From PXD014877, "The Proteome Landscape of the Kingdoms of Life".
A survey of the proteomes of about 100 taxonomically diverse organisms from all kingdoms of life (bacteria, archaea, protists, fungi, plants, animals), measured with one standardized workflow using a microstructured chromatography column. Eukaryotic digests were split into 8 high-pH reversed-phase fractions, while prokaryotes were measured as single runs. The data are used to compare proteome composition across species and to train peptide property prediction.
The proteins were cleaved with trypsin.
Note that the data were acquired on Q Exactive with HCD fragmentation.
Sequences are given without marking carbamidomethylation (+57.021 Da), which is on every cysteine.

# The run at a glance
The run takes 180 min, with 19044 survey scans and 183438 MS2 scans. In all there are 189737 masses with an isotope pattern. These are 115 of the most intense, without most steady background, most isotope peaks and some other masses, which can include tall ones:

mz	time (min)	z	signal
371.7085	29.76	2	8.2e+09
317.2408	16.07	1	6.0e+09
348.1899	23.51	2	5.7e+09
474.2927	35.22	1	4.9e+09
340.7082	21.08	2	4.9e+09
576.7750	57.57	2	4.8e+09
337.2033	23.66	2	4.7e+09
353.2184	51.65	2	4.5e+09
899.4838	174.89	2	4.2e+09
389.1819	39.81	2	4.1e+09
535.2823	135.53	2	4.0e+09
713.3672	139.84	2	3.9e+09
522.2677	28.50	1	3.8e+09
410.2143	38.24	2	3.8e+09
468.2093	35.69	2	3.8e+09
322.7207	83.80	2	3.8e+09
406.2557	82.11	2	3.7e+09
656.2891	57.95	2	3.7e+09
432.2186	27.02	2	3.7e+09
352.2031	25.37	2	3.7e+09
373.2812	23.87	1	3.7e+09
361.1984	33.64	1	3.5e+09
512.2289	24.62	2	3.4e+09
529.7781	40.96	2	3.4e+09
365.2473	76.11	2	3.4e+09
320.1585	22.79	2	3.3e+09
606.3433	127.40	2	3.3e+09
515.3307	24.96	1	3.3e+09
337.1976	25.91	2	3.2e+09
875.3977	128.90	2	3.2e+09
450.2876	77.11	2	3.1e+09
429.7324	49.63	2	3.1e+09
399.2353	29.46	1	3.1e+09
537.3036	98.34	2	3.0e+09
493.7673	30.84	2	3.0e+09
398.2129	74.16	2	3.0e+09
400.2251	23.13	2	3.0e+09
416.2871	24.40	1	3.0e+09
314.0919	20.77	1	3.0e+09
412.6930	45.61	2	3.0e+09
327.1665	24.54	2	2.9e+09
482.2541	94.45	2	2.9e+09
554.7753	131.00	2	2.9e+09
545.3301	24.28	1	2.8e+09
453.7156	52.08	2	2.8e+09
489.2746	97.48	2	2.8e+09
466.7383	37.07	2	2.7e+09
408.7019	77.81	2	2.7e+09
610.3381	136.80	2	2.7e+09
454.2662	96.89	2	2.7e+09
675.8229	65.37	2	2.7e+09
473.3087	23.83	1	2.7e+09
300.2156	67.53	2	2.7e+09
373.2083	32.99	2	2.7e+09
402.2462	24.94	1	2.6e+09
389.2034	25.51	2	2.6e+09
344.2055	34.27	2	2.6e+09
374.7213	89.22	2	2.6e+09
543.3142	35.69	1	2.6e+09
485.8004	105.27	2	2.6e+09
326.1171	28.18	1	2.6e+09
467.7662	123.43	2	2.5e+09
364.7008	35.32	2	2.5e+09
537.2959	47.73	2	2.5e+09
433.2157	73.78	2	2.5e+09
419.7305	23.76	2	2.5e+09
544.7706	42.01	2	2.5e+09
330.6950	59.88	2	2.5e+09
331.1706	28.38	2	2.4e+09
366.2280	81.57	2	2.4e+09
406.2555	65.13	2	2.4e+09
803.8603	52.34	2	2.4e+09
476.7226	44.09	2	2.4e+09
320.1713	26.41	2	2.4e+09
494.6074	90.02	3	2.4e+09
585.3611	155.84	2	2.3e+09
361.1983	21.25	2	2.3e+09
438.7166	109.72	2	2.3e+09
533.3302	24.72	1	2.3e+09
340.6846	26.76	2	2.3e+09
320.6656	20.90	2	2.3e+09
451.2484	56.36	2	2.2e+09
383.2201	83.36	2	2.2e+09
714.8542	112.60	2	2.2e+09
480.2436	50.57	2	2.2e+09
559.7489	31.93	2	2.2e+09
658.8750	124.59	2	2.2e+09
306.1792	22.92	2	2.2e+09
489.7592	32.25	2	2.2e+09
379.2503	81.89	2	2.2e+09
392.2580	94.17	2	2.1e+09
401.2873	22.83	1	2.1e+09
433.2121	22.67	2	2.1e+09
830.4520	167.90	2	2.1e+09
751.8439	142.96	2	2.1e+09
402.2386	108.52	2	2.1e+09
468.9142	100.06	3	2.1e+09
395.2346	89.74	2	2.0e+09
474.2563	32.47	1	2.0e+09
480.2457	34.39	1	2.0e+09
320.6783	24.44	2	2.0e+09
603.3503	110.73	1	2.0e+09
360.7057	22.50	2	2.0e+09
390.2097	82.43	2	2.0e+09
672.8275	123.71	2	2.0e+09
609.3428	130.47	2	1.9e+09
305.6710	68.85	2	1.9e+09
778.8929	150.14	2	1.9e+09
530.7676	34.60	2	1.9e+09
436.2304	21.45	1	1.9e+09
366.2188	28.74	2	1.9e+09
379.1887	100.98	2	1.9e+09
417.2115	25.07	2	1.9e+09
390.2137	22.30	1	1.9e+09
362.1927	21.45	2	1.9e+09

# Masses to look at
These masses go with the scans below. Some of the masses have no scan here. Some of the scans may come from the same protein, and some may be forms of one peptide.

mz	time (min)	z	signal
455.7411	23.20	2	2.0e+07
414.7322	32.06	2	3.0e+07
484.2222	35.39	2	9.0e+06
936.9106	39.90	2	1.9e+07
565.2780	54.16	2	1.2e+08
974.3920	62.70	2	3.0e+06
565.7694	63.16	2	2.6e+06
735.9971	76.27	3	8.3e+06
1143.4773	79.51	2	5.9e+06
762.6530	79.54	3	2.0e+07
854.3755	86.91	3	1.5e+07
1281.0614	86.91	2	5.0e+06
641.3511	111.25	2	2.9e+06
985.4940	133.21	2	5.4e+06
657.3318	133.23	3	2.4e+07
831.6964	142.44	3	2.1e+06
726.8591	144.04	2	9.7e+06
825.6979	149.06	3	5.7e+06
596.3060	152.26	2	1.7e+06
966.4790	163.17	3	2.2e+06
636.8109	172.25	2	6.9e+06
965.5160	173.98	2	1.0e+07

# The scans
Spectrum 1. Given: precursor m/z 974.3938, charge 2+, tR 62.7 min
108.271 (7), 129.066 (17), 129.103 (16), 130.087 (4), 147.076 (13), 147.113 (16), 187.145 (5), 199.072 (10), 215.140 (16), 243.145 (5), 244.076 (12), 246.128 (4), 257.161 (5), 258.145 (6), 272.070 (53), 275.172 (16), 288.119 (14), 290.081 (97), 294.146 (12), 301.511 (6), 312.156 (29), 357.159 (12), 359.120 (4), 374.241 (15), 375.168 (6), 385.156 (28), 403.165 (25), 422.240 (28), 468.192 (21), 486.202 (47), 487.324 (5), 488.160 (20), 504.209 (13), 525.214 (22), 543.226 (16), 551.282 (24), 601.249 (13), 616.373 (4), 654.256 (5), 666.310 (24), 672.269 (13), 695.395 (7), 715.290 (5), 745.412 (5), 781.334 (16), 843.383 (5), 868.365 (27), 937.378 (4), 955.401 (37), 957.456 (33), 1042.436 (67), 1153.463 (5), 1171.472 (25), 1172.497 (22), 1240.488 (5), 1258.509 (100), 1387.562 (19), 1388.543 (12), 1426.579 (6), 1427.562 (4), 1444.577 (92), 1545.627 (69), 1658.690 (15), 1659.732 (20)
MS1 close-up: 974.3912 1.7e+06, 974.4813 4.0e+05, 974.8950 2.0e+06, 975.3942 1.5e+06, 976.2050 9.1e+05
Fragment annotation: 147.113 (y1) | 275.172 (y2) | 422.240 (y3) | 551.282 (y4) | 666.310 (y5) | 781.334 (y6) | 868.365 (y7) | 955.401 (y8) | 1042.436 (y9) | 1171.472 (y10) | 1258.509 (y11) | 1387.562 (y12) | 1444.577 (y13) | 1545.627 (y14) | 1658.690 (y15) | 290.081 (b2) | 403.165 (b3) | 504.209 (b4) | 129.103 (y1-H2O) | 130.087 (y1-NH3) | 257.161 (y2-H2O) | 258.145 (y2-NH3) | 937.378 (y8-H2O) | 1153.463 (y10-H2O) | 1240.488 (y11-H2O) | 1426.579 (y13-H2O) | 1427.562 (y13-NH3) | 272.070 (b2-H2O) | 385.156 (b3-H2O) | 486.202 (b4-H2O) | 543.226 (b5-H2O) | 672.269 (b6-H2O) | 375.168 (a3) | 187.145 (internal LT-CO) | 215.140 (internal LT) | 288.119 (internal TGE)
Sequence: ECLTGESESSSDDEFQK
Est. probability: 99%

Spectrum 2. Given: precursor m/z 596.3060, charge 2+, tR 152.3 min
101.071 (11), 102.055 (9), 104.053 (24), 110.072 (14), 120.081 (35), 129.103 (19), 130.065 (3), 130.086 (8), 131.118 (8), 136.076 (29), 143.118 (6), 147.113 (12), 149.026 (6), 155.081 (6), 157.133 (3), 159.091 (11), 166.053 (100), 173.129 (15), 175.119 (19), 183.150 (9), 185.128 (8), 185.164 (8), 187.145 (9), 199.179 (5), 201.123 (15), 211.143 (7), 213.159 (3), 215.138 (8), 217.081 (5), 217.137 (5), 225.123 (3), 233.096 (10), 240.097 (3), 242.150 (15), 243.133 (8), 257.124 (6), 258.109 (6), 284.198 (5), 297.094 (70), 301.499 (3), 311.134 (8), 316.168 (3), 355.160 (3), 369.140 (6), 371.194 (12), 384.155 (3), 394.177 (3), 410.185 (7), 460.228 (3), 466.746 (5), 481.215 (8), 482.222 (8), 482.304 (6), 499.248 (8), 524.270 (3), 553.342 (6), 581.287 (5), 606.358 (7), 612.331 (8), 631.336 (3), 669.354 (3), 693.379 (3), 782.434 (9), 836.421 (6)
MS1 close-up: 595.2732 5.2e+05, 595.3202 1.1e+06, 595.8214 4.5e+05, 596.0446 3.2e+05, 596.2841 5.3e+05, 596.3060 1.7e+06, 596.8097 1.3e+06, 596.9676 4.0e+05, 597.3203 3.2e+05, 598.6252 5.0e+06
Fragment annotation: 166.053 (y1) | 297.094 (y2) | 410.185 (y3) | 481.215 (y4) | 693.379 (y6) | 242.150 (b2) | 499.248 (b4) | 612.331 (b5) | 782.434 (b7) | 233.096 (y2-CH4SO) | 225.123 (b2-NH3) | 482.222 (b4-NH3) | 284.198 (internal LVA) | 316.168 (internal ALM) | 371.194 (internal QEL) | 101.071 (imm(Q)) | 102.055 (imm(E)) | 104.053 (imm(M))
Sequence: LQQELVALMM[+15.9949]
Est. probability: 90%

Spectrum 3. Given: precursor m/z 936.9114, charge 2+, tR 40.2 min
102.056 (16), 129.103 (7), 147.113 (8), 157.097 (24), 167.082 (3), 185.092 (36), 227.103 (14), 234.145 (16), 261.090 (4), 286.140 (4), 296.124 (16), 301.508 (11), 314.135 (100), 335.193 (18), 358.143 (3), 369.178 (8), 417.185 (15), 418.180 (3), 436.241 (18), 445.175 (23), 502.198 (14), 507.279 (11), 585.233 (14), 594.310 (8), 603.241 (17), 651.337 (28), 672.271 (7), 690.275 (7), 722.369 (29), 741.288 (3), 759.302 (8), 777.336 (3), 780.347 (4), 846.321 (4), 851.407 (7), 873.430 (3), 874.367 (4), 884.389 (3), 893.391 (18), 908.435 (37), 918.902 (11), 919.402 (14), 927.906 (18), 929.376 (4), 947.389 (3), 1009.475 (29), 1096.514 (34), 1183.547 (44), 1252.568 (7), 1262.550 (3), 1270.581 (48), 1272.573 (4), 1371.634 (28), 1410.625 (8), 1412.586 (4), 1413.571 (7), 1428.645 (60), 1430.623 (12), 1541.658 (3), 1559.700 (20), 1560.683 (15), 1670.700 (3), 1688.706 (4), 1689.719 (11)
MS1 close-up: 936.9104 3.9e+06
Fragment annotation: 147.113 (y1) | 234.145 (y2) | 335.193 (y3) | 436.241 (y4) | 507.279 (y5) | 594.310 (y6) | 651.337 (y7) | 722.369 (y8) | 851.407 (y9) | 908.435 (y10) | 1009.475 (y11) | 1096.514 (y12) | 1183.547 (y13) | 1270.581 (y14) | 1371.634 (y15) | 1428.645 (y16) | 1559.700 (y17) | 780.347 (y17(2+)) | 893.391 (y19(2+)) | 185.092 (b2) | 314.135 (b3) | 445.175 (b4) | 502.198 (b5) | 603.241 (b6) | 690.275 (b7) | 129.103 (y1-H2O) | 1252.568 (y14-H2O) | 1410.625 (y16-H2O) | 884.389 (y19-H2O(2+)) | 167.082 (b2-H2O) | 296.124 (b3-H2O) | 585.233 (b6-H2O) | 672.271 (b7-H2O) | 759.302 (b8-H2O) | 947.389 (b10-H2O) | 157.097 (a2) | 286.140 (a3) | 927.906 (prec-H2O(2+)) | 227.103 (internal PE) | 261.090 (internal EM) | 358.143 (internal PEM) | 102.056 (imm(E))
Sequence: SPEMGTSSSTGEAGSATTSK
Est. probability: 99%

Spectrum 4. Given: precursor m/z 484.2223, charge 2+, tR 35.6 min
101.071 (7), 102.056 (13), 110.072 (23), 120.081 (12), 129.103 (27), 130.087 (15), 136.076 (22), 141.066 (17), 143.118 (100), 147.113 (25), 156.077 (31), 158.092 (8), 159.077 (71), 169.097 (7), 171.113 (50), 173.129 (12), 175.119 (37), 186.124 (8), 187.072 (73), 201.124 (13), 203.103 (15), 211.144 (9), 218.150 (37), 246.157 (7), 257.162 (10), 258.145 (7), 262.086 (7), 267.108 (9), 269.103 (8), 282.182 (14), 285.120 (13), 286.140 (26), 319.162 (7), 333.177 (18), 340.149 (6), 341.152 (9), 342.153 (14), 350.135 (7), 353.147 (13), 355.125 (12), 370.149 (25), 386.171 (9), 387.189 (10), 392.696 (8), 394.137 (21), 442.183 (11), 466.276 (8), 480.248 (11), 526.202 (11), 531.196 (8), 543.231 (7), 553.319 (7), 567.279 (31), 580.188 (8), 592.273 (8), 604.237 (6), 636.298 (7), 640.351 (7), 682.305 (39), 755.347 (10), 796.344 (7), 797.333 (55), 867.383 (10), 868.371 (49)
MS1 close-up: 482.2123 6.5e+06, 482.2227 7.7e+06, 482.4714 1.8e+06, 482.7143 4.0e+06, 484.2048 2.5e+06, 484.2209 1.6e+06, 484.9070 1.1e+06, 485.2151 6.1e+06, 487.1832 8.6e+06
Fragment annotation: 147.113 (y1) | 218.150 (y2) | 333.177 (y3) | 480.248 (y4) | 682.305 (y6) | 797.333 (y7) | 171.113 (b2) | 286.140 (b3) | 129.103 (y1-H2O) | 130.087 (y1-NH3) | 201.124 (y2-NH3) | 143.118 (a2) | 258.145 (a3) | 350.135 (internal SDF) | 120.081 (imm(F))
Sequence: AVDSDFDAK
Est. probability: 90%

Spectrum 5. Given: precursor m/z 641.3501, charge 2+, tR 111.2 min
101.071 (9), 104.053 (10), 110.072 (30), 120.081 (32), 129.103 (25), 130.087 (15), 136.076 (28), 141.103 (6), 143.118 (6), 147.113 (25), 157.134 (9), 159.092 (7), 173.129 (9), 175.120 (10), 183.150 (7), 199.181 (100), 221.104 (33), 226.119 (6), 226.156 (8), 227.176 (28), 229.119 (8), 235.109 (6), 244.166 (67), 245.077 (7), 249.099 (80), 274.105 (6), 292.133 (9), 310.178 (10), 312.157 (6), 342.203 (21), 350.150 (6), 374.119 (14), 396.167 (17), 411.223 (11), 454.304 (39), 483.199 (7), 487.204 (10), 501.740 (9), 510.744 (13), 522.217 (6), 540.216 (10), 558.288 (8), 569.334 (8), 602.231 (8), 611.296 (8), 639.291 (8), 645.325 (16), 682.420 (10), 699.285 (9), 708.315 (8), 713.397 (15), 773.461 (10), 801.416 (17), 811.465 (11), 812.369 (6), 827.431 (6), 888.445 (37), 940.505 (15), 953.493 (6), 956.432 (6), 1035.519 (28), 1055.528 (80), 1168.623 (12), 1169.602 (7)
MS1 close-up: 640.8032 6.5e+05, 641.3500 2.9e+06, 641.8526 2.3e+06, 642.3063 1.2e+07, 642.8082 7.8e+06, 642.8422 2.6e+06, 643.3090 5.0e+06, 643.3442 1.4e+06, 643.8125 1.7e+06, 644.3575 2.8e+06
Fragment annotation: 147.113 (y1) | 244.166 (y2) | 454.304 (y4) | 569.334 (y5) | 682.420 (y6) | 811.465 (y7) | 940.505 (y8) | 1055.528 (y9) | 1168.623 (y10) | 227.176 (b2) | 342.203 (b3) | 129.103 (y1-H2O) | 130.087 (y1-NH3) | 226.156 (y2-H2O) | 199.181 (a2) | 374.119 (internal DEE) | 487.204 (internal IDEE)
Sequence: IIDEEIDPIPK
Est. probability: 99%

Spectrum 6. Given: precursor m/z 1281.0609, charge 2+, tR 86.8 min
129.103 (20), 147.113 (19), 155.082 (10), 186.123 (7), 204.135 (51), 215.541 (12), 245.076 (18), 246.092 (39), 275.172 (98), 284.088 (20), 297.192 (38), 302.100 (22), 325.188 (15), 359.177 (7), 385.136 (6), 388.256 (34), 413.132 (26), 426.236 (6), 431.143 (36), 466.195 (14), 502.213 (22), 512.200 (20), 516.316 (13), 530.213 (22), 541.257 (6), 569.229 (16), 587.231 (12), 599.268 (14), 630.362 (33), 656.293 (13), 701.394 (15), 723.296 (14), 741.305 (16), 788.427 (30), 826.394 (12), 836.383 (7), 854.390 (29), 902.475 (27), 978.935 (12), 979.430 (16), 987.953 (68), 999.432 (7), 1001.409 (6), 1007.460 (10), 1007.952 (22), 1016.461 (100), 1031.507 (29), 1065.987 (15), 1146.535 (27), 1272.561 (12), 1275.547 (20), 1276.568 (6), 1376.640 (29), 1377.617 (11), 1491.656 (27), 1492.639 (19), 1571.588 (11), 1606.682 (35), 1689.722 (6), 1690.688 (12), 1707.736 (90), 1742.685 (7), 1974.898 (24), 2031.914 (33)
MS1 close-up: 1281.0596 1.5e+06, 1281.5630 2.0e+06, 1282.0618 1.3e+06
Fragment annotation: 147.113 (y1) | 204.135 (y2) | 275.172 (y3) | 388.256 (y4) | 516.316 (y5) | 630.362 (y6) | 701.394 (y7) | 788.427 (y8) | 902.475 (y9) | 1031.507 (y10) | 1146.535 (y11) | 1376.640 (y13) | 1491.656 (y14) | 1606.682 (y15) | 1707.736 (y16) | 1974.898 (y19) | 987.953 (y19(2+)) | 2031.914 (y20) | 1016.461 (y20(2+)) | 1065.987 (y21(2+)) | 302.100 (b3) | 431.143 (b4) | 530.213 (b5) | 587.231 (b6) | 741.305 (b8) | 854.390 (b9) | 129.103 (y1-H2O) | 186.123 (y2-H2O) | 1689.722 (y16-H2O) | 1690.688 (y16-NH3) | 978.935 (y19-H2O(2+)) | 979.430 (y19-NH3(2+)) | 1007.460 (y20-H2O(2+)) | 1007.952 (y20-NH3(2+)) | 284.088 (b3-H2O) | 413.132 (b4-H2O) | 512.200 (b5-H2O) | 569.229 (b6-H2O) | 723.296 (b8-H2O) | 836.383 (b9-H2O) | 502.213 (a5) | 826.394 (a9) | 1272.561 (prec-NH3(2+)) | 155.082 (internal GP) | 245.076 (internal DE) | 325.188 (internal GPGI) | 599.268 (internal PGITDD)
Sequence: EGDEVGPGITDDTEDENSANQIAGK
Est. probability: 99%

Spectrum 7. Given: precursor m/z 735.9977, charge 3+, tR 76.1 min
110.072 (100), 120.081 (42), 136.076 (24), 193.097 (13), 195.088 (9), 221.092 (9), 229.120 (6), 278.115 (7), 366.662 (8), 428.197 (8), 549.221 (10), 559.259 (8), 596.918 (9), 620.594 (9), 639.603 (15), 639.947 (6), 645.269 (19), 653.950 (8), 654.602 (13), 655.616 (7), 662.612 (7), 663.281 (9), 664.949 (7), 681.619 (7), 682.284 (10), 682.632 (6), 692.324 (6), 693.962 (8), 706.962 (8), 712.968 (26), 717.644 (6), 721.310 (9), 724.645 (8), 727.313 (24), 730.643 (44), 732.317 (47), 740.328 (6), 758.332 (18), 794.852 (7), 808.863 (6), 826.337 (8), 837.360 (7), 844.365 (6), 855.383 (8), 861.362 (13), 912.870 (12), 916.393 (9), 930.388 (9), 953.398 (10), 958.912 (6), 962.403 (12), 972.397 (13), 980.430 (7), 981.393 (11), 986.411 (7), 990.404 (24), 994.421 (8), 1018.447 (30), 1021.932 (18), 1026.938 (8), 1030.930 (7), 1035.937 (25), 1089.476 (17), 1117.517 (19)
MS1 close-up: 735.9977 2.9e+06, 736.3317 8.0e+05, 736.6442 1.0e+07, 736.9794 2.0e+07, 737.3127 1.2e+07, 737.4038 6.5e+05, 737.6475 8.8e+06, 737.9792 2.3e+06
Fragment annotation: 732.317 (y6) | 366.662 (y6(2+)) | 861.362 (y7) | 990.404 (y8) | 1089.476 (y9) | 758.332 (b6) | 855.383 (b7) | 428.197 (b7(2+)) | 1018.447 (b8) | 1117.517 (b9) | 559.259 (b9(2+)) | 972.397 (y8-H2O) | 740.328 (b6-H2O) | 136.076 (imm(Y))
Sequence: LREEDDPYVVEEPSDEER
Est. probability: 90%

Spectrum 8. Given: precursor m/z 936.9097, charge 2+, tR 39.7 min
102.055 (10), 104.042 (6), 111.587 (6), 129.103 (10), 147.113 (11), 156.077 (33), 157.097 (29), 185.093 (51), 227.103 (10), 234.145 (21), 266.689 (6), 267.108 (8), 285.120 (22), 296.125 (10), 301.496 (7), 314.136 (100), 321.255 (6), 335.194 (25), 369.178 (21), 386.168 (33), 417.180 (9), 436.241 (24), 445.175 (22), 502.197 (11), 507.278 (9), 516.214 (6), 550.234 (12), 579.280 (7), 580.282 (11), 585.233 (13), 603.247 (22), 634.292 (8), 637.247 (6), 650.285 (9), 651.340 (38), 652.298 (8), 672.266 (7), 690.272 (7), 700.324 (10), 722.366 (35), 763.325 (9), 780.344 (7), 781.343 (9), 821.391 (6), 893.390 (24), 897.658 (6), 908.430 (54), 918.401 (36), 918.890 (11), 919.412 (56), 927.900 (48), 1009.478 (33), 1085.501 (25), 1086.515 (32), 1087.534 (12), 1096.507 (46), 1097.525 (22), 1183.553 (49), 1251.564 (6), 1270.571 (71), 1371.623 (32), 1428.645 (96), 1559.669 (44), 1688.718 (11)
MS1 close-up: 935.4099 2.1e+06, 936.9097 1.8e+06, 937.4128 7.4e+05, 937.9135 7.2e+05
The same precursor as scan 3. Shared peaks include that scan's y12, y13, y14, y15, y16, y17, y17(2+) and y19(2+).
Fragment annotation: 147.113 (y1) | 234.145 (y2) | 335.194 (y3) | 436.241 (y4) | 507.278 (y5) | 651.340 (y7) | 722.366 (y8) | 908.430 (y10) | 1009.478 (y11) | 1096.507 (y12) | 1183.553 (y13) | 1270.571 (y14) | 1371.623 (y15) | 1428.645 (y16) | 1559.669 (y17) | 780.344 (y17(2+)) | 1688.718 (y18) | 893.390 (y19(2+)) | 185.093 (b2) | 314.136 (b3) | 445.175 (b4) | 502.197 (b5) | 603.247 (b6) | 690.272 (b7) | 129.103 (y1-H2O) | 634.292 (y7-NH3) | 296.125 (b3-H2O) | 585.233 (b6-H2O) | 672.266 (b7-H2O) | 157.097 (a2) | 417.180 (a4) | 927.900 (prec-H2O(2+)) | 227.103 (internal PE) | 516.214 (internal PEMGT) | 102.055 (imm(E))
Sequence: SPEMGTSSSTGEAGSATTSK
Est. probability: 99%

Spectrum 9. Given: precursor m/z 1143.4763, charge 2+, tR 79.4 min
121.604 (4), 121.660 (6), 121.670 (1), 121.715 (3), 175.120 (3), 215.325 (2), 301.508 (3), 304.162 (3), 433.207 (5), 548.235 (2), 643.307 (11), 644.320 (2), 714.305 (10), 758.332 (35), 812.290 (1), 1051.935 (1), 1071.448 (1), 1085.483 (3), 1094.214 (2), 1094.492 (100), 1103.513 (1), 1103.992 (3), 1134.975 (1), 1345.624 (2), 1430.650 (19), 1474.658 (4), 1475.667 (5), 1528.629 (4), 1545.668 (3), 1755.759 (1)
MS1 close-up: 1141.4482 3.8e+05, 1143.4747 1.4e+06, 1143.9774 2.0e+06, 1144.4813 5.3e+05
Fragment annotation: 175.120 (y1) | 304.162 (y2) | 433.207 (y3) | 548.235 (y4) | 812.290 (y6) | 1528.629 (y12) | 643.307 (b5) | 758.332 (b6) | 1345.624 (b11) | 1474.658 (b12) | 714.305 (y6-H3PO4) | 1071.448 (y9-H3PO4) | 1430.650 (y12-H3PO4) | 1545.668 (y13-H3PO4) | 1755.759 (b15-H3PO4) | 1094.492 (prec-H3PO4(2+)) | 1134.975 (prec-NH3(2+)) | 1475.667 (b12 iso1)
Sequence: LREEDDPYVVEEPS[+79.9663]DEER
Est. probability: 98%

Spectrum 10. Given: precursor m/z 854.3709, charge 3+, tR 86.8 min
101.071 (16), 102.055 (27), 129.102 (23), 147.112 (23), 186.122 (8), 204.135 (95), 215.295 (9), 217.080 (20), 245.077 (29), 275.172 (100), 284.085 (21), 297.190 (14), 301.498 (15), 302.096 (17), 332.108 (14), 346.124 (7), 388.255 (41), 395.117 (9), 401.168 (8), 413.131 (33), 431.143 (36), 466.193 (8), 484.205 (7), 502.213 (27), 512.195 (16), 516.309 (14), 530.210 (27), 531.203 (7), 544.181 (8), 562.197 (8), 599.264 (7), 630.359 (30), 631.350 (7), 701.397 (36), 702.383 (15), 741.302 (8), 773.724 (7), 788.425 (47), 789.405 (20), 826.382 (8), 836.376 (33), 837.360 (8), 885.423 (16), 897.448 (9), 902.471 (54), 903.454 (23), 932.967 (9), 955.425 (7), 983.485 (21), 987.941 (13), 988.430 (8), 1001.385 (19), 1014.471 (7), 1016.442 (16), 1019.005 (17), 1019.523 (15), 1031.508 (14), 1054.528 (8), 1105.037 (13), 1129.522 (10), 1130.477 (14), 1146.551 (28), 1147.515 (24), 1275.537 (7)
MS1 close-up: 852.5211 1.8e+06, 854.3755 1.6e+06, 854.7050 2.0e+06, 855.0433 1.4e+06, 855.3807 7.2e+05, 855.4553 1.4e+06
The same neutral mass as scan 6, in a different charge state and at about the same time. The peaks in common include scan 6's y6, y7, y8, y9, y10, y11, y19(2+) and y20(2+).
Fragment annotation: 147.112 (y1) | 204.135 (y2) | 275.172 (y3) | 388.255 (y4) | 516.309 (y5) | 630.359 (y6) | 701.397 (y7) | 788.425 (y8) | 902.471 (y9) | 1031.508 (y10) | 1146.551 (y11) | 987.941 (y19(2+)) | 1016.442 (y20(2+)) | 302.096 (b3) | 431.143 (b4) | 530.210 (b5) | 741.302 (b8) | 955.425 (b10) | 129.102 (y1-H2O) | 186.122 (y2-H2O) | 1014.471 (y10-NH3) | 1129.522 (y11-NH3) | 284.085 (b3-H2O) | 413.131 (b4-H2O) | 512.195 (b5-H2O) | 836.376 (b9-H2O) | 102.055 (a1) | 502.213 (a5) | 217.080 (internal TD) | 245.077 (internal DE) | 332.108 (internal TDD) | 346.124 (internal DTE) | 401.168 (internal GDEV) | 599.264 (internal PGITDD) | 101.071 (imm(Q))
Sequence: EGDEVGPGITDDTEDENSANQIAGK
Est. probability: 90%

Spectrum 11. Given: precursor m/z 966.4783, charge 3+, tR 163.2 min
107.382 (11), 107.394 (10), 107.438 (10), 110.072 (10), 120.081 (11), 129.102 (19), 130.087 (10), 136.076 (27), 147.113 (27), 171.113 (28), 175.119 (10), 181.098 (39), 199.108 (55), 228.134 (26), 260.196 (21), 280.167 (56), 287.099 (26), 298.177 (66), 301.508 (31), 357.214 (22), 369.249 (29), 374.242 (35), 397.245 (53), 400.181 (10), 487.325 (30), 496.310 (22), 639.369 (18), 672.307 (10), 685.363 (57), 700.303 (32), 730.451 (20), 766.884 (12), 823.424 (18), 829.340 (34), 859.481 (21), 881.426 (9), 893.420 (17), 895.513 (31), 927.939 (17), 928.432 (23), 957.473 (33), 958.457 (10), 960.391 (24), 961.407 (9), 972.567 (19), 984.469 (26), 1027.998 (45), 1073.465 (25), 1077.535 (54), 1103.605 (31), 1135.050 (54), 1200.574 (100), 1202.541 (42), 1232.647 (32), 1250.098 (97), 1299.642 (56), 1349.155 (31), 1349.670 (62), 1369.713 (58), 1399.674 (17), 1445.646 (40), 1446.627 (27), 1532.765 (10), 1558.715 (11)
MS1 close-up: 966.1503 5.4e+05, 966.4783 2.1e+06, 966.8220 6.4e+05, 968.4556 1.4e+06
Fragment annotation: 175.119 (y1) | 927.939 (y16(2+)) | 984.469 (y17(2+)) | 1027.998 (y18(2+)) | 1077.535 (y19(2+)) | 1135.050 (y20(2+)) | 1200.574 (y21(2+)) | 1250.098 (y22(2+)) | 1299.642 (y23(2+)) | 1349.155 (y24(2+)) | 1399.674 (y25(2+)) | 199.108 (b2) | 298.177 (b3) | 397.245 (b4) | 496.310 (b5) | 181.098 (b2-H2O) | 280.167 (b3-H2O) | 823.424 (b8-H2O) | 171.113 (a2) | 369.249 (a4) | 136.076 (imm(Y))
Sequence: PTVVVMDVSLSMTRPVSVEGSEEYQR selected as M+2
Est. probability: 90%

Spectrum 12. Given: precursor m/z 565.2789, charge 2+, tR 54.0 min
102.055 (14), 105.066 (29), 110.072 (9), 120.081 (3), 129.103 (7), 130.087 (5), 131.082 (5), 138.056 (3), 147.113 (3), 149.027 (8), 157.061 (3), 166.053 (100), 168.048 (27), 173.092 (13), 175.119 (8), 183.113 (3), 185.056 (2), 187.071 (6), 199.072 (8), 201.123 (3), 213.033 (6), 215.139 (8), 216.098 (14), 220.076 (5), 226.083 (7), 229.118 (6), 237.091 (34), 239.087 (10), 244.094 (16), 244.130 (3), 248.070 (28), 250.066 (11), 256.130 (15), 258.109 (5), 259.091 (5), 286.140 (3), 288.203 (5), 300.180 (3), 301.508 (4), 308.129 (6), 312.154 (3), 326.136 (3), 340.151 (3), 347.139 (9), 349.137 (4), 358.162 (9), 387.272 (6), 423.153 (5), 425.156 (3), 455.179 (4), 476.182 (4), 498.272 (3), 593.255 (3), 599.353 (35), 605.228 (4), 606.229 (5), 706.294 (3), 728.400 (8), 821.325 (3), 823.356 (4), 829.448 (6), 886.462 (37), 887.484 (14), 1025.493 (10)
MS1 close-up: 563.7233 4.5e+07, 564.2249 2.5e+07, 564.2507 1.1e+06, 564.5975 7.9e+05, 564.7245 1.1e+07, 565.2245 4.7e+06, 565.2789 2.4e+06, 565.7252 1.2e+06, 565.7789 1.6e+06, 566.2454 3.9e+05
Fragment annotation: 175.119 (y1) | 288.203 (y2) | 387.272 (y3) | 599.353 (y5) | 300.180 (y5(2+)) | 728.400 (y6) | 829.448 (y7) | 886.462 (y8) | 244.094 (b2) | 226.083 (b2-H2O) | 216.098 (a2) | 312.154 (internal PDV) | 102.055 (imm(E))
Sequence: NEGTEPDVIR
Est. probability: 99%

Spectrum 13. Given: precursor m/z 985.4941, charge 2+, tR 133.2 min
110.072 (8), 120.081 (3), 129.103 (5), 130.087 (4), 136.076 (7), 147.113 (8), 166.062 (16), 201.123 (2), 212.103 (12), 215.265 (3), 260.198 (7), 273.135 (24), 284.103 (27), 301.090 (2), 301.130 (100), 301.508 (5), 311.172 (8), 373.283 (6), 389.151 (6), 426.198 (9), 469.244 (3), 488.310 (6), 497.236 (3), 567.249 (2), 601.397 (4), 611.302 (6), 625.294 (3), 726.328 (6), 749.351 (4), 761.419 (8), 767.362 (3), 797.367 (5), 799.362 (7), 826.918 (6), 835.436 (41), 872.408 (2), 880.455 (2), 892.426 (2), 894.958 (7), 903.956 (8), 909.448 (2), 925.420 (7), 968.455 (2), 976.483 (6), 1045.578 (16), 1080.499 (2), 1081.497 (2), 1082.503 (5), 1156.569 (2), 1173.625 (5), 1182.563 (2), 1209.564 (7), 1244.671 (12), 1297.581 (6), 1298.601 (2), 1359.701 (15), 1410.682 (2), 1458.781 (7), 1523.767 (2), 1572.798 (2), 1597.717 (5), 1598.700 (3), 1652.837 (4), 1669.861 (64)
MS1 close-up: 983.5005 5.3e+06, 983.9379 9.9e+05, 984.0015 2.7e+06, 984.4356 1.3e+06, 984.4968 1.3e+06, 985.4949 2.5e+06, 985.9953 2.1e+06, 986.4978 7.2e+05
Fragment annotation: 147.113 (y1) | 260.198 (y2) | 373.283 (y3) | 488.310 (y4) | 601.397 (y5) | 761.419 (y6) | 1045.578 (y9) | 1173.625 (y10) | 1244.671 (y11) | 1359.701 (y12) | 1458.781 (y13) | 1572.798 (y14) | 1669.861 (y15) | 835.436 (y15(2+)) | 903.956 (y16(2+)) | 301.130 (b2) | 611.302 (b5) | 726.328 (b6) | 797.367 (b7) | 925.420 (b8) | 1209.564 (b11) | 1597.717 (b14) | 799.362 (b14(2+)) | 129.103 (y1-H2O) | 130.087 (y1-NH3) | 1652.837 (y15-NH3) | 826.918 (y15-NH3(2+)) | 894.958 (y16-H2O(2+)) | 273.135 (a2) | 976.483 (prec-H2O(2+)) | 212.103 (internal PN) | 311.172 (internal PNV) | 389.151 (internal CLD) | 426.198 (internal PNVD) | 497.236 (internal PNVDA) | 625.294 (internal PNVDAQ) | 110.072 (imm(H)) | 136.076 (imm(Y))
Sequence: YHPNVDAQGNICLDILK
Est. probability: 99%

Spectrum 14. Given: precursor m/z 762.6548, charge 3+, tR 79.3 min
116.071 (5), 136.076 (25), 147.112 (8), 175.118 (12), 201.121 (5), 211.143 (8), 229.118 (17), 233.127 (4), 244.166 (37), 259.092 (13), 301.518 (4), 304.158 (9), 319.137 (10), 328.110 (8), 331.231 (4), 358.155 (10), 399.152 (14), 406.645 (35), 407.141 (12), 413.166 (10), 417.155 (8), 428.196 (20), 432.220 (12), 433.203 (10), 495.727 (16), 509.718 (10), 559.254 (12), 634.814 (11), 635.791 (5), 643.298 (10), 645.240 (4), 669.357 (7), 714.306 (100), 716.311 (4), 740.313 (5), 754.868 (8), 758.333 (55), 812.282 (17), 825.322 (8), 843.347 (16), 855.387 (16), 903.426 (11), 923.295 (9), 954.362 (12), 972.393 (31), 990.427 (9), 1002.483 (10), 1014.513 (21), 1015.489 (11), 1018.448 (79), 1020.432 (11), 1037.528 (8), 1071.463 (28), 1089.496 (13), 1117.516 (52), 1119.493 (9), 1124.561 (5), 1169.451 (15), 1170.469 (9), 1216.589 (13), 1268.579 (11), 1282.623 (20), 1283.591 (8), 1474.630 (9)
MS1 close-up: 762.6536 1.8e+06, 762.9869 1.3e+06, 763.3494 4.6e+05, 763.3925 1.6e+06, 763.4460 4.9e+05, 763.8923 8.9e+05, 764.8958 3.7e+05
The same neutral mass as scan 9, at another charge and at about the same time. Recurring here: that scan's b5, b6, y1, y2, y3 and y6.
Fragment annotation: 175.118 (y1) | 304.158 (y2) | 433.203 (y3) | 812.282 (y6) | 406.645 (y6(2+)) | 1169.451 (y9) | 643.298 (b5) | 758.333 (b6) | 855.387 (b7) | 428.196 (b7(2+)) | 1018.448 (b8) | 509.718 (b8(2+)) | 1117.516 (b9) | 559.254 (b9(2+)) | 1216.589 (b10) | 714.306 (y6-H3PO4) | 843.347 (y7-H3PO4) | 972.393 (y8-H3PO4) | 1071.463 (y9-H3PO4) | 740.313 (b6-H2O) | 229.118 (internal VE) | 259.092 (internal EE) | 136.076 (imm(Y))
Sequence: LREEDDPYVVEEPS[+79.9663]DEER
Est. probability: 95%

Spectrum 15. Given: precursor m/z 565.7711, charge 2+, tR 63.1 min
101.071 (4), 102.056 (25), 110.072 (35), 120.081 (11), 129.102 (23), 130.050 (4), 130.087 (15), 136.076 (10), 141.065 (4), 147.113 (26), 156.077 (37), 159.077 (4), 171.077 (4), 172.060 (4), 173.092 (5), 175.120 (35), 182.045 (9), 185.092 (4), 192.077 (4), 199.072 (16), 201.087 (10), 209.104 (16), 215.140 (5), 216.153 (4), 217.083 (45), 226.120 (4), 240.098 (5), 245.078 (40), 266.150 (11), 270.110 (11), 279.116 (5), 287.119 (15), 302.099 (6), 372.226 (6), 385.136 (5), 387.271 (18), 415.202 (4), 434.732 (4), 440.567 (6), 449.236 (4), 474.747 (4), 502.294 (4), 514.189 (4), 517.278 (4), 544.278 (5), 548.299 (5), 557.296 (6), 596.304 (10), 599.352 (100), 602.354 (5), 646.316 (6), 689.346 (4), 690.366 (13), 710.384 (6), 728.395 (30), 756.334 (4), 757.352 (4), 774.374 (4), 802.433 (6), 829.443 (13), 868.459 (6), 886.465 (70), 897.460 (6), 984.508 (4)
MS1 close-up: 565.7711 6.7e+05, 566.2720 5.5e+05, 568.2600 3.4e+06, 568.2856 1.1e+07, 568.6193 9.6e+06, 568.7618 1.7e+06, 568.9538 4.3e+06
Compared with scan 12, this peptide measures about 0.98 Da heavier. The peaks in common include that scan's y1, y3, y5, y6, y7 and y8. Moved by the same mass: scan 12's b2 to 245.078.
Fragment annotation: 175.120 (y1) | 387.271 (y3) | 502.294 (y4) | 599.352 (y5) | 728.395 (y6) | 829.443 (y7) | 886.465 (y8) | 245.078 (b2) | 302.099 (b3) | 710.384 (y6-H2O) | 868.459 (y8-H2O) | 434.732 (y8-H2O(2+)) | 385.136 (b4-H2O) | 217.083 (a2) | 141.065 (internal GT-H2O) | 159.077 (internal GT) | 102.056 (imm(E))
Sequence: N[+0.9840]EGTEPDVIR
Est. probability: 98%

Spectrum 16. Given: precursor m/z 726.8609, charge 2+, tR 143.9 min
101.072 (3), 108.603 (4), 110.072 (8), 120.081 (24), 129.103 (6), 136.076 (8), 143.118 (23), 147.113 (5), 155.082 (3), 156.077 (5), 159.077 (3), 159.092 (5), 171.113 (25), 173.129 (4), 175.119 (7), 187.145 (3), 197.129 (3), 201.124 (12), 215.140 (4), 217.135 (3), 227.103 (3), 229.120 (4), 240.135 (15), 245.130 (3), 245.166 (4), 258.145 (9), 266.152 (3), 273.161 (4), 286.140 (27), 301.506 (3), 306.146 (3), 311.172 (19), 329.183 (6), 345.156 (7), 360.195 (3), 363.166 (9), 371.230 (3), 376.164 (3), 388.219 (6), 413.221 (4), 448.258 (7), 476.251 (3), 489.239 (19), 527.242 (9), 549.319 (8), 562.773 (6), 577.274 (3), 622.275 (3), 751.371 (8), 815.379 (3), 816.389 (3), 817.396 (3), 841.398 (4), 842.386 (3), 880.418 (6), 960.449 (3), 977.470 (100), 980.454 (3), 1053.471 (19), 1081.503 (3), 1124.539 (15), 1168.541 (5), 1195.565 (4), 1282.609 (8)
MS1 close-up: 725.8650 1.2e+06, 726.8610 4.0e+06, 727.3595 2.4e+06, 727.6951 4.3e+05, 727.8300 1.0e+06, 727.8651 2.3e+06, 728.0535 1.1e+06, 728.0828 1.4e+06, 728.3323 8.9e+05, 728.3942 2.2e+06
Fragment annotation: 175.119 (y1) | 549.319 (y4) | 751.371 (y6) | 880.418 (y7) | 977.470 (y8) | 489.239 (y8(2+)) | 1124.539 (y9) | 562.773 (y9(2+)) | 1282.609 (y11) | 171.113 (b2) | 258.145 (b3) | 329.183 (b4) | 476.251 (b5) | 960.449 (y8-NH3) | 240.135 (b3-H2O) | 311.172 (b4-H2O) | 143.118 (a2) | 448.258 (a5) | 159.077 (internal SA) | 173.129 (internal IS-CO) | 201.124 (internal IS) | 217.135 (internal FP-CO) | 227.103 (internal PE) | 245.130 (internal FP) | 306.146 (internal SAF) | 120.081 (imm(F))
Sequence: GISAFPESDNLFR
Est. probability: 99%

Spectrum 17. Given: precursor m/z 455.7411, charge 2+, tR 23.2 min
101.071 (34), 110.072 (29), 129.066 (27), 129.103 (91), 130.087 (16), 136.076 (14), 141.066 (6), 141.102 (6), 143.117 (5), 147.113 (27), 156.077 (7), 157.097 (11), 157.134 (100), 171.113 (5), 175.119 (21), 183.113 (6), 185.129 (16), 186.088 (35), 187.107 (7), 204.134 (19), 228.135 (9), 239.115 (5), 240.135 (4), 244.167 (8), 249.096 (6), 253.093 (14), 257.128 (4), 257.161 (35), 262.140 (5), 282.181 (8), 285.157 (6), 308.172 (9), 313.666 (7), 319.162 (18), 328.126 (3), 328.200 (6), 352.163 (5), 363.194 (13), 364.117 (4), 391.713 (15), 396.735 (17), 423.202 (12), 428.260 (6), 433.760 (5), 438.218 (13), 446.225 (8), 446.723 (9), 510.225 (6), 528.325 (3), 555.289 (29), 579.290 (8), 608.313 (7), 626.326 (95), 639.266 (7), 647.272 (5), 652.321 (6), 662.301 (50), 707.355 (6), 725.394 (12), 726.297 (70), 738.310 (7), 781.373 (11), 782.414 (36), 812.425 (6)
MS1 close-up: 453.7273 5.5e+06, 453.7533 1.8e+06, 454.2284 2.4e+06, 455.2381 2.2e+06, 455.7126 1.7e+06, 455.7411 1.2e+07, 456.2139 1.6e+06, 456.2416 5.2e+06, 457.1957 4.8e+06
Fragment annotation: 147.113 (y1) | 204.134 (y2) | 319.162 (y3) | 555.289 (y5) | 626.326 (y6) | 313.666 (y6(2+)) | 725.394 (y7) | 782.414 (y8) | 391.713 (y8(2+)) | 129.066 (b2) | 186.088 (b3) | 285.157 (b4) | 707.355 (b8) | 129.103 (y1-H2O) | 130.087 (y1-NH3) | 187.107 (y2-NH3) | 608.313 (y6-H2O) | 101.071 (a2) | 257.161 (a4) | 228.135 (internal AGV) | 308.172 (internal AVH) | 352.163 (internal VHD) | 423.202 (internal AVHD) | 110.072 (imm(H))
Sequence: GAGVAVHDGK
Est. probability: 99%

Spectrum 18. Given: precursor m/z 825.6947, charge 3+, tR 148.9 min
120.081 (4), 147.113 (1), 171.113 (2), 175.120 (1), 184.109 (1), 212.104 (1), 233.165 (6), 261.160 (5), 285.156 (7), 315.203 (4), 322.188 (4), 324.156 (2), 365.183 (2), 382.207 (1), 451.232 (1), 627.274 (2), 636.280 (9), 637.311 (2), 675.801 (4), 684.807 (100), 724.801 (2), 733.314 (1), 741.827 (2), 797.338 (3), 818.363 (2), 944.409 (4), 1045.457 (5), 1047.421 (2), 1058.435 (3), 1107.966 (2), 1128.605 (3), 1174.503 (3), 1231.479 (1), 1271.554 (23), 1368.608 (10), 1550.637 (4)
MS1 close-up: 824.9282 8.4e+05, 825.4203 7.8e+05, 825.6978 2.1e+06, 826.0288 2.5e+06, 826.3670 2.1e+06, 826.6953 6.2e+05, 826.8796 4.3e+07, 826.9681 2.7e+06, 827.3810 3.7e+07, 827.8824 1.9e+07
Fragment annotation: 147.113 (y1) | 315.203 (y3) | 1231.479 (y10) | 1058.435 (y20(2+)) | 1107.966 (y21(2+)) | 261.160 (b2) | 233.165 (a2) | 120.081 (imm(F))
Sequence: LFVGGGFDGSHAVSCMEMYDPAK
Est. probability: 60%

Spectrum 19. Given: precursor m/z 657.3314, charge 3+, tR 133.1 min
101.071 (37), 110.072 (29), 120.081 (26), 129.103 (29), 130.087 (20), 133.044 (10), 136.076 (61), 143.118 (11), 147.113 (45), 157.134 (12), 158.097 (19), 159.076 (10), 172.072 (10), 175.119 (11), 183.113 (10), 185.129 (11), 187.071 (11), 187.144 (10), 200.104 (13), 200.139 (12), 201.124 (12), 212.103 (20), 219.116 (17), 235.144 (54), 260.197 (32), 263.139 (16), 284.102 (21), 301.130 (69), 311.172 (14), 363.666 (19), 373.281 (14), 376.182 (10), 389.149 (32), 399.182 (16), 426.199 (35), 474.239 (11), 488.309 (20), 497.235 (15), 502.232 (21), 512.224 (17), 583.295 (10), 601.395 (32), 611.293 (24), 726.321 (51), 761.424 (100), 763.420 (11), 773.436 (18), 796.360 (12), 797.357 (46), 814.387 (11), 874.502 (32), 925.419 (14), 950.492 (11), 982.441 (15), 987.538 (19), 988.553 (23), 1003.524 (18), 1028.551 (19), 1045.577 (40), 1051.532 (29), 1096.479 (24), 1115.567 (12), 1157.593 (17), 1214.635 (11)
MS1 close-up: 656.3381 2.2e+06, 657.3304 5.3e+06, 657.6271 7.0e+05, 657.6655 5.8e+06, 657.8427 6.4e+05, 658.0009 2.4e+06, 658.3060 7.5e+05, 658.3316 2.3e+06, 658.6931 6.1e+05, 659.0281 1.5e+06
The same neutral mass as scan 13, at another charge and at about the same time. The peaks in common include that scan's b8, y1, y2, y3, y4, y5, y6 and y9.
Fragment annotation: 147.113 (y1) | 260.197 (y2) | 373.281 (y3) | 187.144 (y3(2+)) | 488.309 (y4) | 601.395 (y5) | 761.424 (y6) | 874.502 (y7) | 988.553 (y8) | 1045.577 (y9) | 301.130 (b2) | 512.224 (b4) | 611.293 (b5) | 726.321 (b6) | 363.666 (b6(2+)) | 797.357 (b7) | 399.182 (b7(2+)) | 925.419 (b8) | 982.441 (b9) | 1096.479 (b10) | 129.103 (y1-H2O) | 130.087 (y1-NH3) | 1028.551 (y9-NH3) | 583.295 (a5) | 159.076 (internal DA-CO) | 172.072 (internal GN) | 187.071 (internal DA) | 200.104 (internal AQ) | 212.103 (internal PN) | 311.172 (internal PNV) | 389.149 (internal CLD) | 426.199 (internal PNVD) | 497.235 (internal PNVDA) | 502.232 (internal ICLD) | 101.071 (imm(Q)) | 110.072 (imm(H)) | 133.044 (imm(C(cam))) | 136.076 (imm(Y))
Sequence: YHPNVDAQGNICLDILK
Est. probability: 99%

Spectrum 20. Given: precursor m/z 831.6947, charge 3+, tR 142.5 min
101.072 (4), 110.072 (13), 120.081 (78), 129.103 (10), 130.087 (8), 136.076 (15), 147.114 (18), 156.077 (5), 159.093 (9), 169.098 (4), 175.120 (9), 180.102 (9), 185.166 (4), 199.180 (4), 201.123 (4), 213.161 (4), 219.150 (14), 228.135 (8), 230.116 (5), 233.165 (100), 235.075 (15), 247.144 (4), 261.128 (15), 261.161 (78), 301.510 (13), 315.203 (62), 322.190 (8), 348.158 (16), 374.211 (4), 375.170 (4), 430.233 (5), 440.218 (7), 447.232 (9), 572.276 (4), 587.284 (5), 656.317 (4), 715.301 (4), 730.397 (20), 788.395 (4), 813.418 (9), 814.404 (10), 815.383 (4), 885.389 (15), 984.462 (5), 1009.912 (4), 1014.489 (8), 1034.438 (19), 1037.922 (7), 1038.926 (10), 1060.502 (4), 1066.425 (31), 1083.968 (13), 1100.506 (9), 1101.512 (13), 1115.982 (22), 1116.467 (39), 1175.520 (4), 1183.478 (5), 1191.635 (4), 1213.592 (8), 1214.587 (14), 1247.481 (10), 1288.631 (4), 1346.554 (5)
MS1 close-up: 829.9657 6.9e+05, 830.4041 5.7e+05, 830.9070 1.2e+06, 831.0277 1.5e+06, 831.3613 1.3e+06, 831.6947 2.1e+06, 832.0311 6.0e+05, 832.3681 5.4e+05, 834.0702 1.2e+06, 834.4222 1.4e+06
Fragment annotation: 147.114 (y1) | 315.203 (y3) | 430.233 (y4) | 1247.481 (y10) | 1346.554 (y11) | 1037.922 (y19(2+)) | 1066.425 (y20(2+)) | 1115.982 (y21(2+)) | 261.161 (b2) | 129.103 (y1-H2O) | 130.087 (y1-NH3) | 201.123 (y2-NH3) | 1183.478 (y10-CH4SO) | 1034.438 (y20-CH4SO(2+)) | 1083.968 (y21-CH4SO(2+)) | 233.165 (a2) | 169.098 (internal PA) | 219.150 (internal FV-CO) | 247.144 (internal FV) | 110.072 (imm(H)) | 120.081 (imm(F)) | 136.076 (imm(Y))
Sequence: LFVGGGFDGSHAVSCM[+15.9949]EMYDPAK selected as M+2
Est. probability: 55%
Could also be: LFVGGGFDGSHAVSCMEM[+15.9949]YDPAK selected as M+2 (confidence 35%)
Same sequence; the site is what is uncertain.

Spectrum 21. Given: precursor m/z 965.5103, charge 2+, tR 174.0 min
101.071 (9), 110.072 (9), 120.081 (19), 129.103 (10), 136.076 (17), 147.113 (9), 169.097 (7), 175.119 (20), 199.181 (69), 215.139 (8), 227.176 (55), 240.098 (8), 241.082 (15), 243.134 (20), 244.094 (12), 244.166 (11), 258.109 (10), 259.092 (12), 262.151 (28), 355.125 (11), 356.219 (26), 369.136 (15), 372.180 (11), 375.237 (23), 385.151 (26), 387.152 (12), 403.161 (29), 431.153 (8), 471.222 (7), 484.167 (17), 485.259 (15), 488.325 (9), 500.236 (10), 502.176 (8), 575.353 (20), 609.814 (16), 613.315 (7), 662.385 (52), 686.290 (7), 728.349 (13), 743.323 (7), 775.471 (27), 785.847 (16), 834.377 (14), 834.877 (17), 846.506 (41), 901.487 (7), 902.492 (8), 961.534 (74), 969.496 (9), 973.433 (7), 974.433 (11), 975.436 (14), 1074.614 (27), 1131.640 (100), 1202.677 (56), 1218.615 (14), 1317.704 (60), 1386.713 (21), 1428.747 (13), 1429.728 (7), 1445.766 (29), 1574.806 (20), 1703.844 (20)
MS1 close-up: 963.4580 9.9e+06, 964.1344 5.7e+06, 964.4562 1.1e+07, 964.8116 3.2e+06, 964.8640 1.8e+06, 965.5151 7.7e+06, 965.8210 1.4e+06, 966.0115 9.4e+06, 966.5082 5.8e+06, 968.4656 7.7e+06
Fragment annotation: 175.119 (y1) | 262.151 (y2) | 375.237 (y3) | 488.325 (y4) | 575.353 (y5) | 662.385 (y6) | 775.471 (y7) | 846.506 (y8) | 961.534 (y9) | 1074.614 (y10) | 1131.640 (y11) | 1202.677 (y12) | 1317.704 (y13) | 1445.766 (y14) | 1574.806 (y15) | 1703.844 (y16) | 227.176 (b2) | 356.219 (b3) | 485.259 (b4) | 613.315 (b5) | 728.349 (b6) | 969.496 (b9) | 1428.747 (y14-NH3) | 199.181 (a2) | 215.139 (internal IE-CO) | 240.098 (internal EQ-H2O) | 241.082 (internal EE-H2O) | 243.134 (internal IE) | 244.094 (internal QD) | 258.109 (internal EQ) | 259.092 (internal EE) | 372.180 (internal IEE) | 387.152 (internal EEQ) | 500.236 (internal IEEQ) | 502.176 (internal EEQD) | 101.071 (imm(Q))
Sequence: IIEEQDAGLDALSSIISR
Est. probability: 99%

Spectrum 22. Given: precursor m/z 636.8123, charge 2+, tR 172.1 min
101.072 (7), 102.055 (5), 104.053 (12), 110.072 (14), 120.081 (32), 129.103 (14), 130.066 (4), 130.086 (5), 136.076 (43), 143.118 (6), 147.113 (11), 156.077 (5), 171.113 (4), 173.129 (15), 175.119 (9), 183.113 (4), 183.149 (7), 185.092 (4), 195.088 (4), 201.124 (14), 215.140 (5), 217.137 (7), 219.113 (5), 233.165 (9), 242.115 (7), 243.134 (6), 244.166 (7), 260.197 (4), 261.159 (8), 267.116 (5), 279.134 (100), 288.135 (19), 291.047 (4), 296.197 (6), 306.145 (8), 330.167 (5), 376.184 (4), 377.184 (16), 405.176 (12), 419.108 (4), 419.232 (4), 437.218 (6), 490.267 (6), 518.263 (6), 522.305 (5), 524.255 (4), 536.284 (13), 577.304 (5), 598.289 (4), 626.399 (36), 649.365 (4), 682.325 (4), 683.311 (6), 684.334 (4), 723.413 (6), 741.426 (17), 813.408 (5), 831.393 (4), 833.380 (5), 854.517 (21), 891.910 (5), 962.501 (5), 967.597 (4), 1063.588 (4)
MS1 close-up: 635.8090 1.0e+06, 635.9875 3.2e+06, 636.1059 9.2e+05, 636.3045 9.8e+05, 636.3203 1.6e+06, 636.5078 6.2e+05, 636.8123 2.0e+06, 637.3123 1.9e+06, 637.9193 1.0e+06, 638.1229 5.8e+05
Fragment annotation: 279.134 (y2) | 683.311 (y6) | 201.124 (b2) | 183.113 (b2-H2O) | 296.197 (b3-H2O) | 813.408 (b8-H2O) | 173.129 (a2) | 242.115 (internal PSG) | 330.167 (internal SLE) | 405.176 (internal PSGY) | 102.055 (imm(E)) | 120.081 (imm(F)) | 136.076 (imm(Y))
Sequence: LSLEFPSGYPY
Est. probability: 50%

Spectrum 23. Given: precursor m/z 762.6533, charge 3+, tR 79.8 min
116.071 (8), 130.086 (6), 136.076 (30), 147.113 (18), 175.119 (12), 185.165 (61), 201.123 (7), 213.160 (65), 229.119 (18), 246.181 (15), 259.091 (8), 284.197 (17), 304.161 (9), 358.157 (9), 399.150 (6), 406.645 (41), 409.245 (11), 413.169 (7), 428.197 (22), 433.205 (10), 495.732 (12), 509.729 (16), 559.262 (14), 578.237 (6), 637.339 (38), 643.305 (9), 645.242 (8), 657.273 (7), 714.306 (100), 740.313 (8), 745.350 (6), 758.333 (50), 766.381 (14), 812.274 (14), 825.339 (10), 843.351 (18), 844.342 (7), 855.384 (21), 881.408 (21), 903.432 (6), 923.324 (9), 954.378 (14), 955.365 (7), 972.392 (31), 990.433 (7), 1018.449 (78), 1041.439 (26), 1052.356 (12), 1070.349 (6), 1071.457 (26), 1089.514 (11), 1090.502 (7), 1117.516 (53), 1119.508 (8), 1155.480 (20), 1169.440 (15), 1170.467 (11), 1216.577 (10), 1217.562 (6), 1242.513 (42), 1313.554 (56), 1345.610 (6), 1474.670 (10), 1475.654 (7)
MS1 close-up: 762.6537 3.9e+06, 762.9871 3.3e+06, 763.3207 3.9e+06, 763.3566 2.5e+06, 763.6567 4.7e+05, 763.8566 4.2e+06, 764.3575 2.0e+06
The same neutral mass as scan 9, in a different charge state and at about the same time. Recurring here: scan 9's b5, b6, b12, y1, y2 and y3.
Fragment annotation: 175.119 (y1) | 304.161 (y2) | 433.205 (y3) | 406.645 (y6(2+)) | 1169.440 (y9) | 643.305 (b5) | 758.333 (b6) | 855.384 (b7) | 428.197 (b7(2+)) | 1018.449 (b8) | 509.729 (b8(2+)) | 1117.516 (b9) | 559.262 (b9(2+)) | 1216.577 (b10) | 1474.670 (b12) | 714.306 (y6-H3PO4) | 843.351 (y7-H3PO4) | 972.392 (y8-H3PO4) | 1052.356 (y8-H2O) | 1071.457 (y9-H3PO4) | 201.123 (internal VE-CO) | 229.119 (internal VE) | 259.091 (internal EE) | 136.076 (imm(Y))
Sequence: LREEDDPYVVEEPS[+79.9663]DEER
Est. probability: 95%

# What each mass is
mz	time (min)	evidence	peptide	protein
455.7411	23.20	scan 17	GAGVAVHDGK	IVNS1ABP
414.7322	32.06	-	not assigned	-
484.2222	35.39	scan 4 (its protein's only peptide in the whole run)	AVDSDFDAK	4-hydroxy-3-methylbut-2-enyl diphosphate reductase (A0A438JTD4) (rests on one peptide)
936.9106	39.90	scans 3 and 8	SPEMGTSSSTGEAGSATTSK	EAPP
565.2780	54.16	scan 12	NEGTEPDVIR	Syntaxin-8 (Q5ZKK9)
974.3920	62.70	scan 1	ECLTGESESSSDDEFQK	EAPP
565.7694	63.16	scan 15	N[+0.9840]EGTEPDVIR	Syntaxin-8 (Q5ZKK9)
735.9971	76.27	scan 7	LREEDDPYVVEEPSDEER	EAPP
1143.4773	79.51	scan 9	LREEDDPYVVEEPS[+79.9663]DEER	EAPP
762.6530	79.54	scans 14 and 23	LREEDDPYVVEEPS[+79.9663]DEER	EAPP
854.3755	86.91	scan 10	EGDEVGPGITDDTEDENSANQIAGK	INTS14
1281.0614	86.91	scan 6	EGDEVGPGITDDTEDENSANQIAGK	INTS14
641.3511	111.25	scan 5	IIDEEIDPIPK	INTS14
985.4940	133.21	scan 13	YHPNVDAQGNICLDILK	UBE2U
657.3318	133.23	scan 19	YHPNVDAQGNICLDILK	UBE2U
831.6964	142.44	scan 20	LFVGGGFDGSHAVSCM[+15.9949]EMYDPAK selected as M+2 (site uncertain)	IVNS1ABP
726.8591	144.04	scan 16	GISAFPESDNLFR	UBE2U
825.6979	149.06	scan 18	LFVGGGFDGSHAVSCMEMYDPAK (uncertain)	IVNS1ABP, if the peptide is right
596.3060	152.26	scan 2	LQQELVALMM[+15.9949]	UBE2U
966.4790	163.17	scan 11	PTVVVMDVSLSMTRPVSVEGSEEYQR selected as M+2	INTS14
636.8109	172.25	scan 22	LSLEFPSGYPY (uncertain)	UBE2U, if the peptide is right
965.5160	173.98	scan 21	IIEEQDAGLDALSSIISR	Syntaxin-8 (Q5ZKK9)

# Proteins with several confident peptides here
- Scans 1, 3, 7, 8, 9, 14 and 23: 3 peptides of E2F associated phosphoprotein (EAPP, A0A8V0XJI1). These scans cover residues 4-21, 47-63 and 82-101 of its 287 residues.
- Scans 2, 13, 16 and 19: 3 peptides of Ubiquitin conjugating enzyme E2 U (UBE2U, A0A8V0Z0F1). These scans cover residues 35-44, 49-61 and 130-146 of its 206 residues. Scan 22 may belong here too.
- Scans 5, 6, 10 and 11: 3 peptides of Integrator complex subunit 14 (INTS14, Q5ZK21). These scans cover residues 2-27, 235-245 and 281-305 of its 518 residues.
- Scans 12, 15 and 21: 2 peptides of Syntaxin-8 (RCJMB04_10e2, Q5ZKK9). These scans cover residues 99-108 and 147-164 of its 236 residues.
- Scans 17 and 20: 2 peptides of Influenza virus NS1A binding protein (IVNS1ABP, A0A1D5NXS8). These scans cover residues 550-582 of its 641 residues. Scan 18 may belong here too.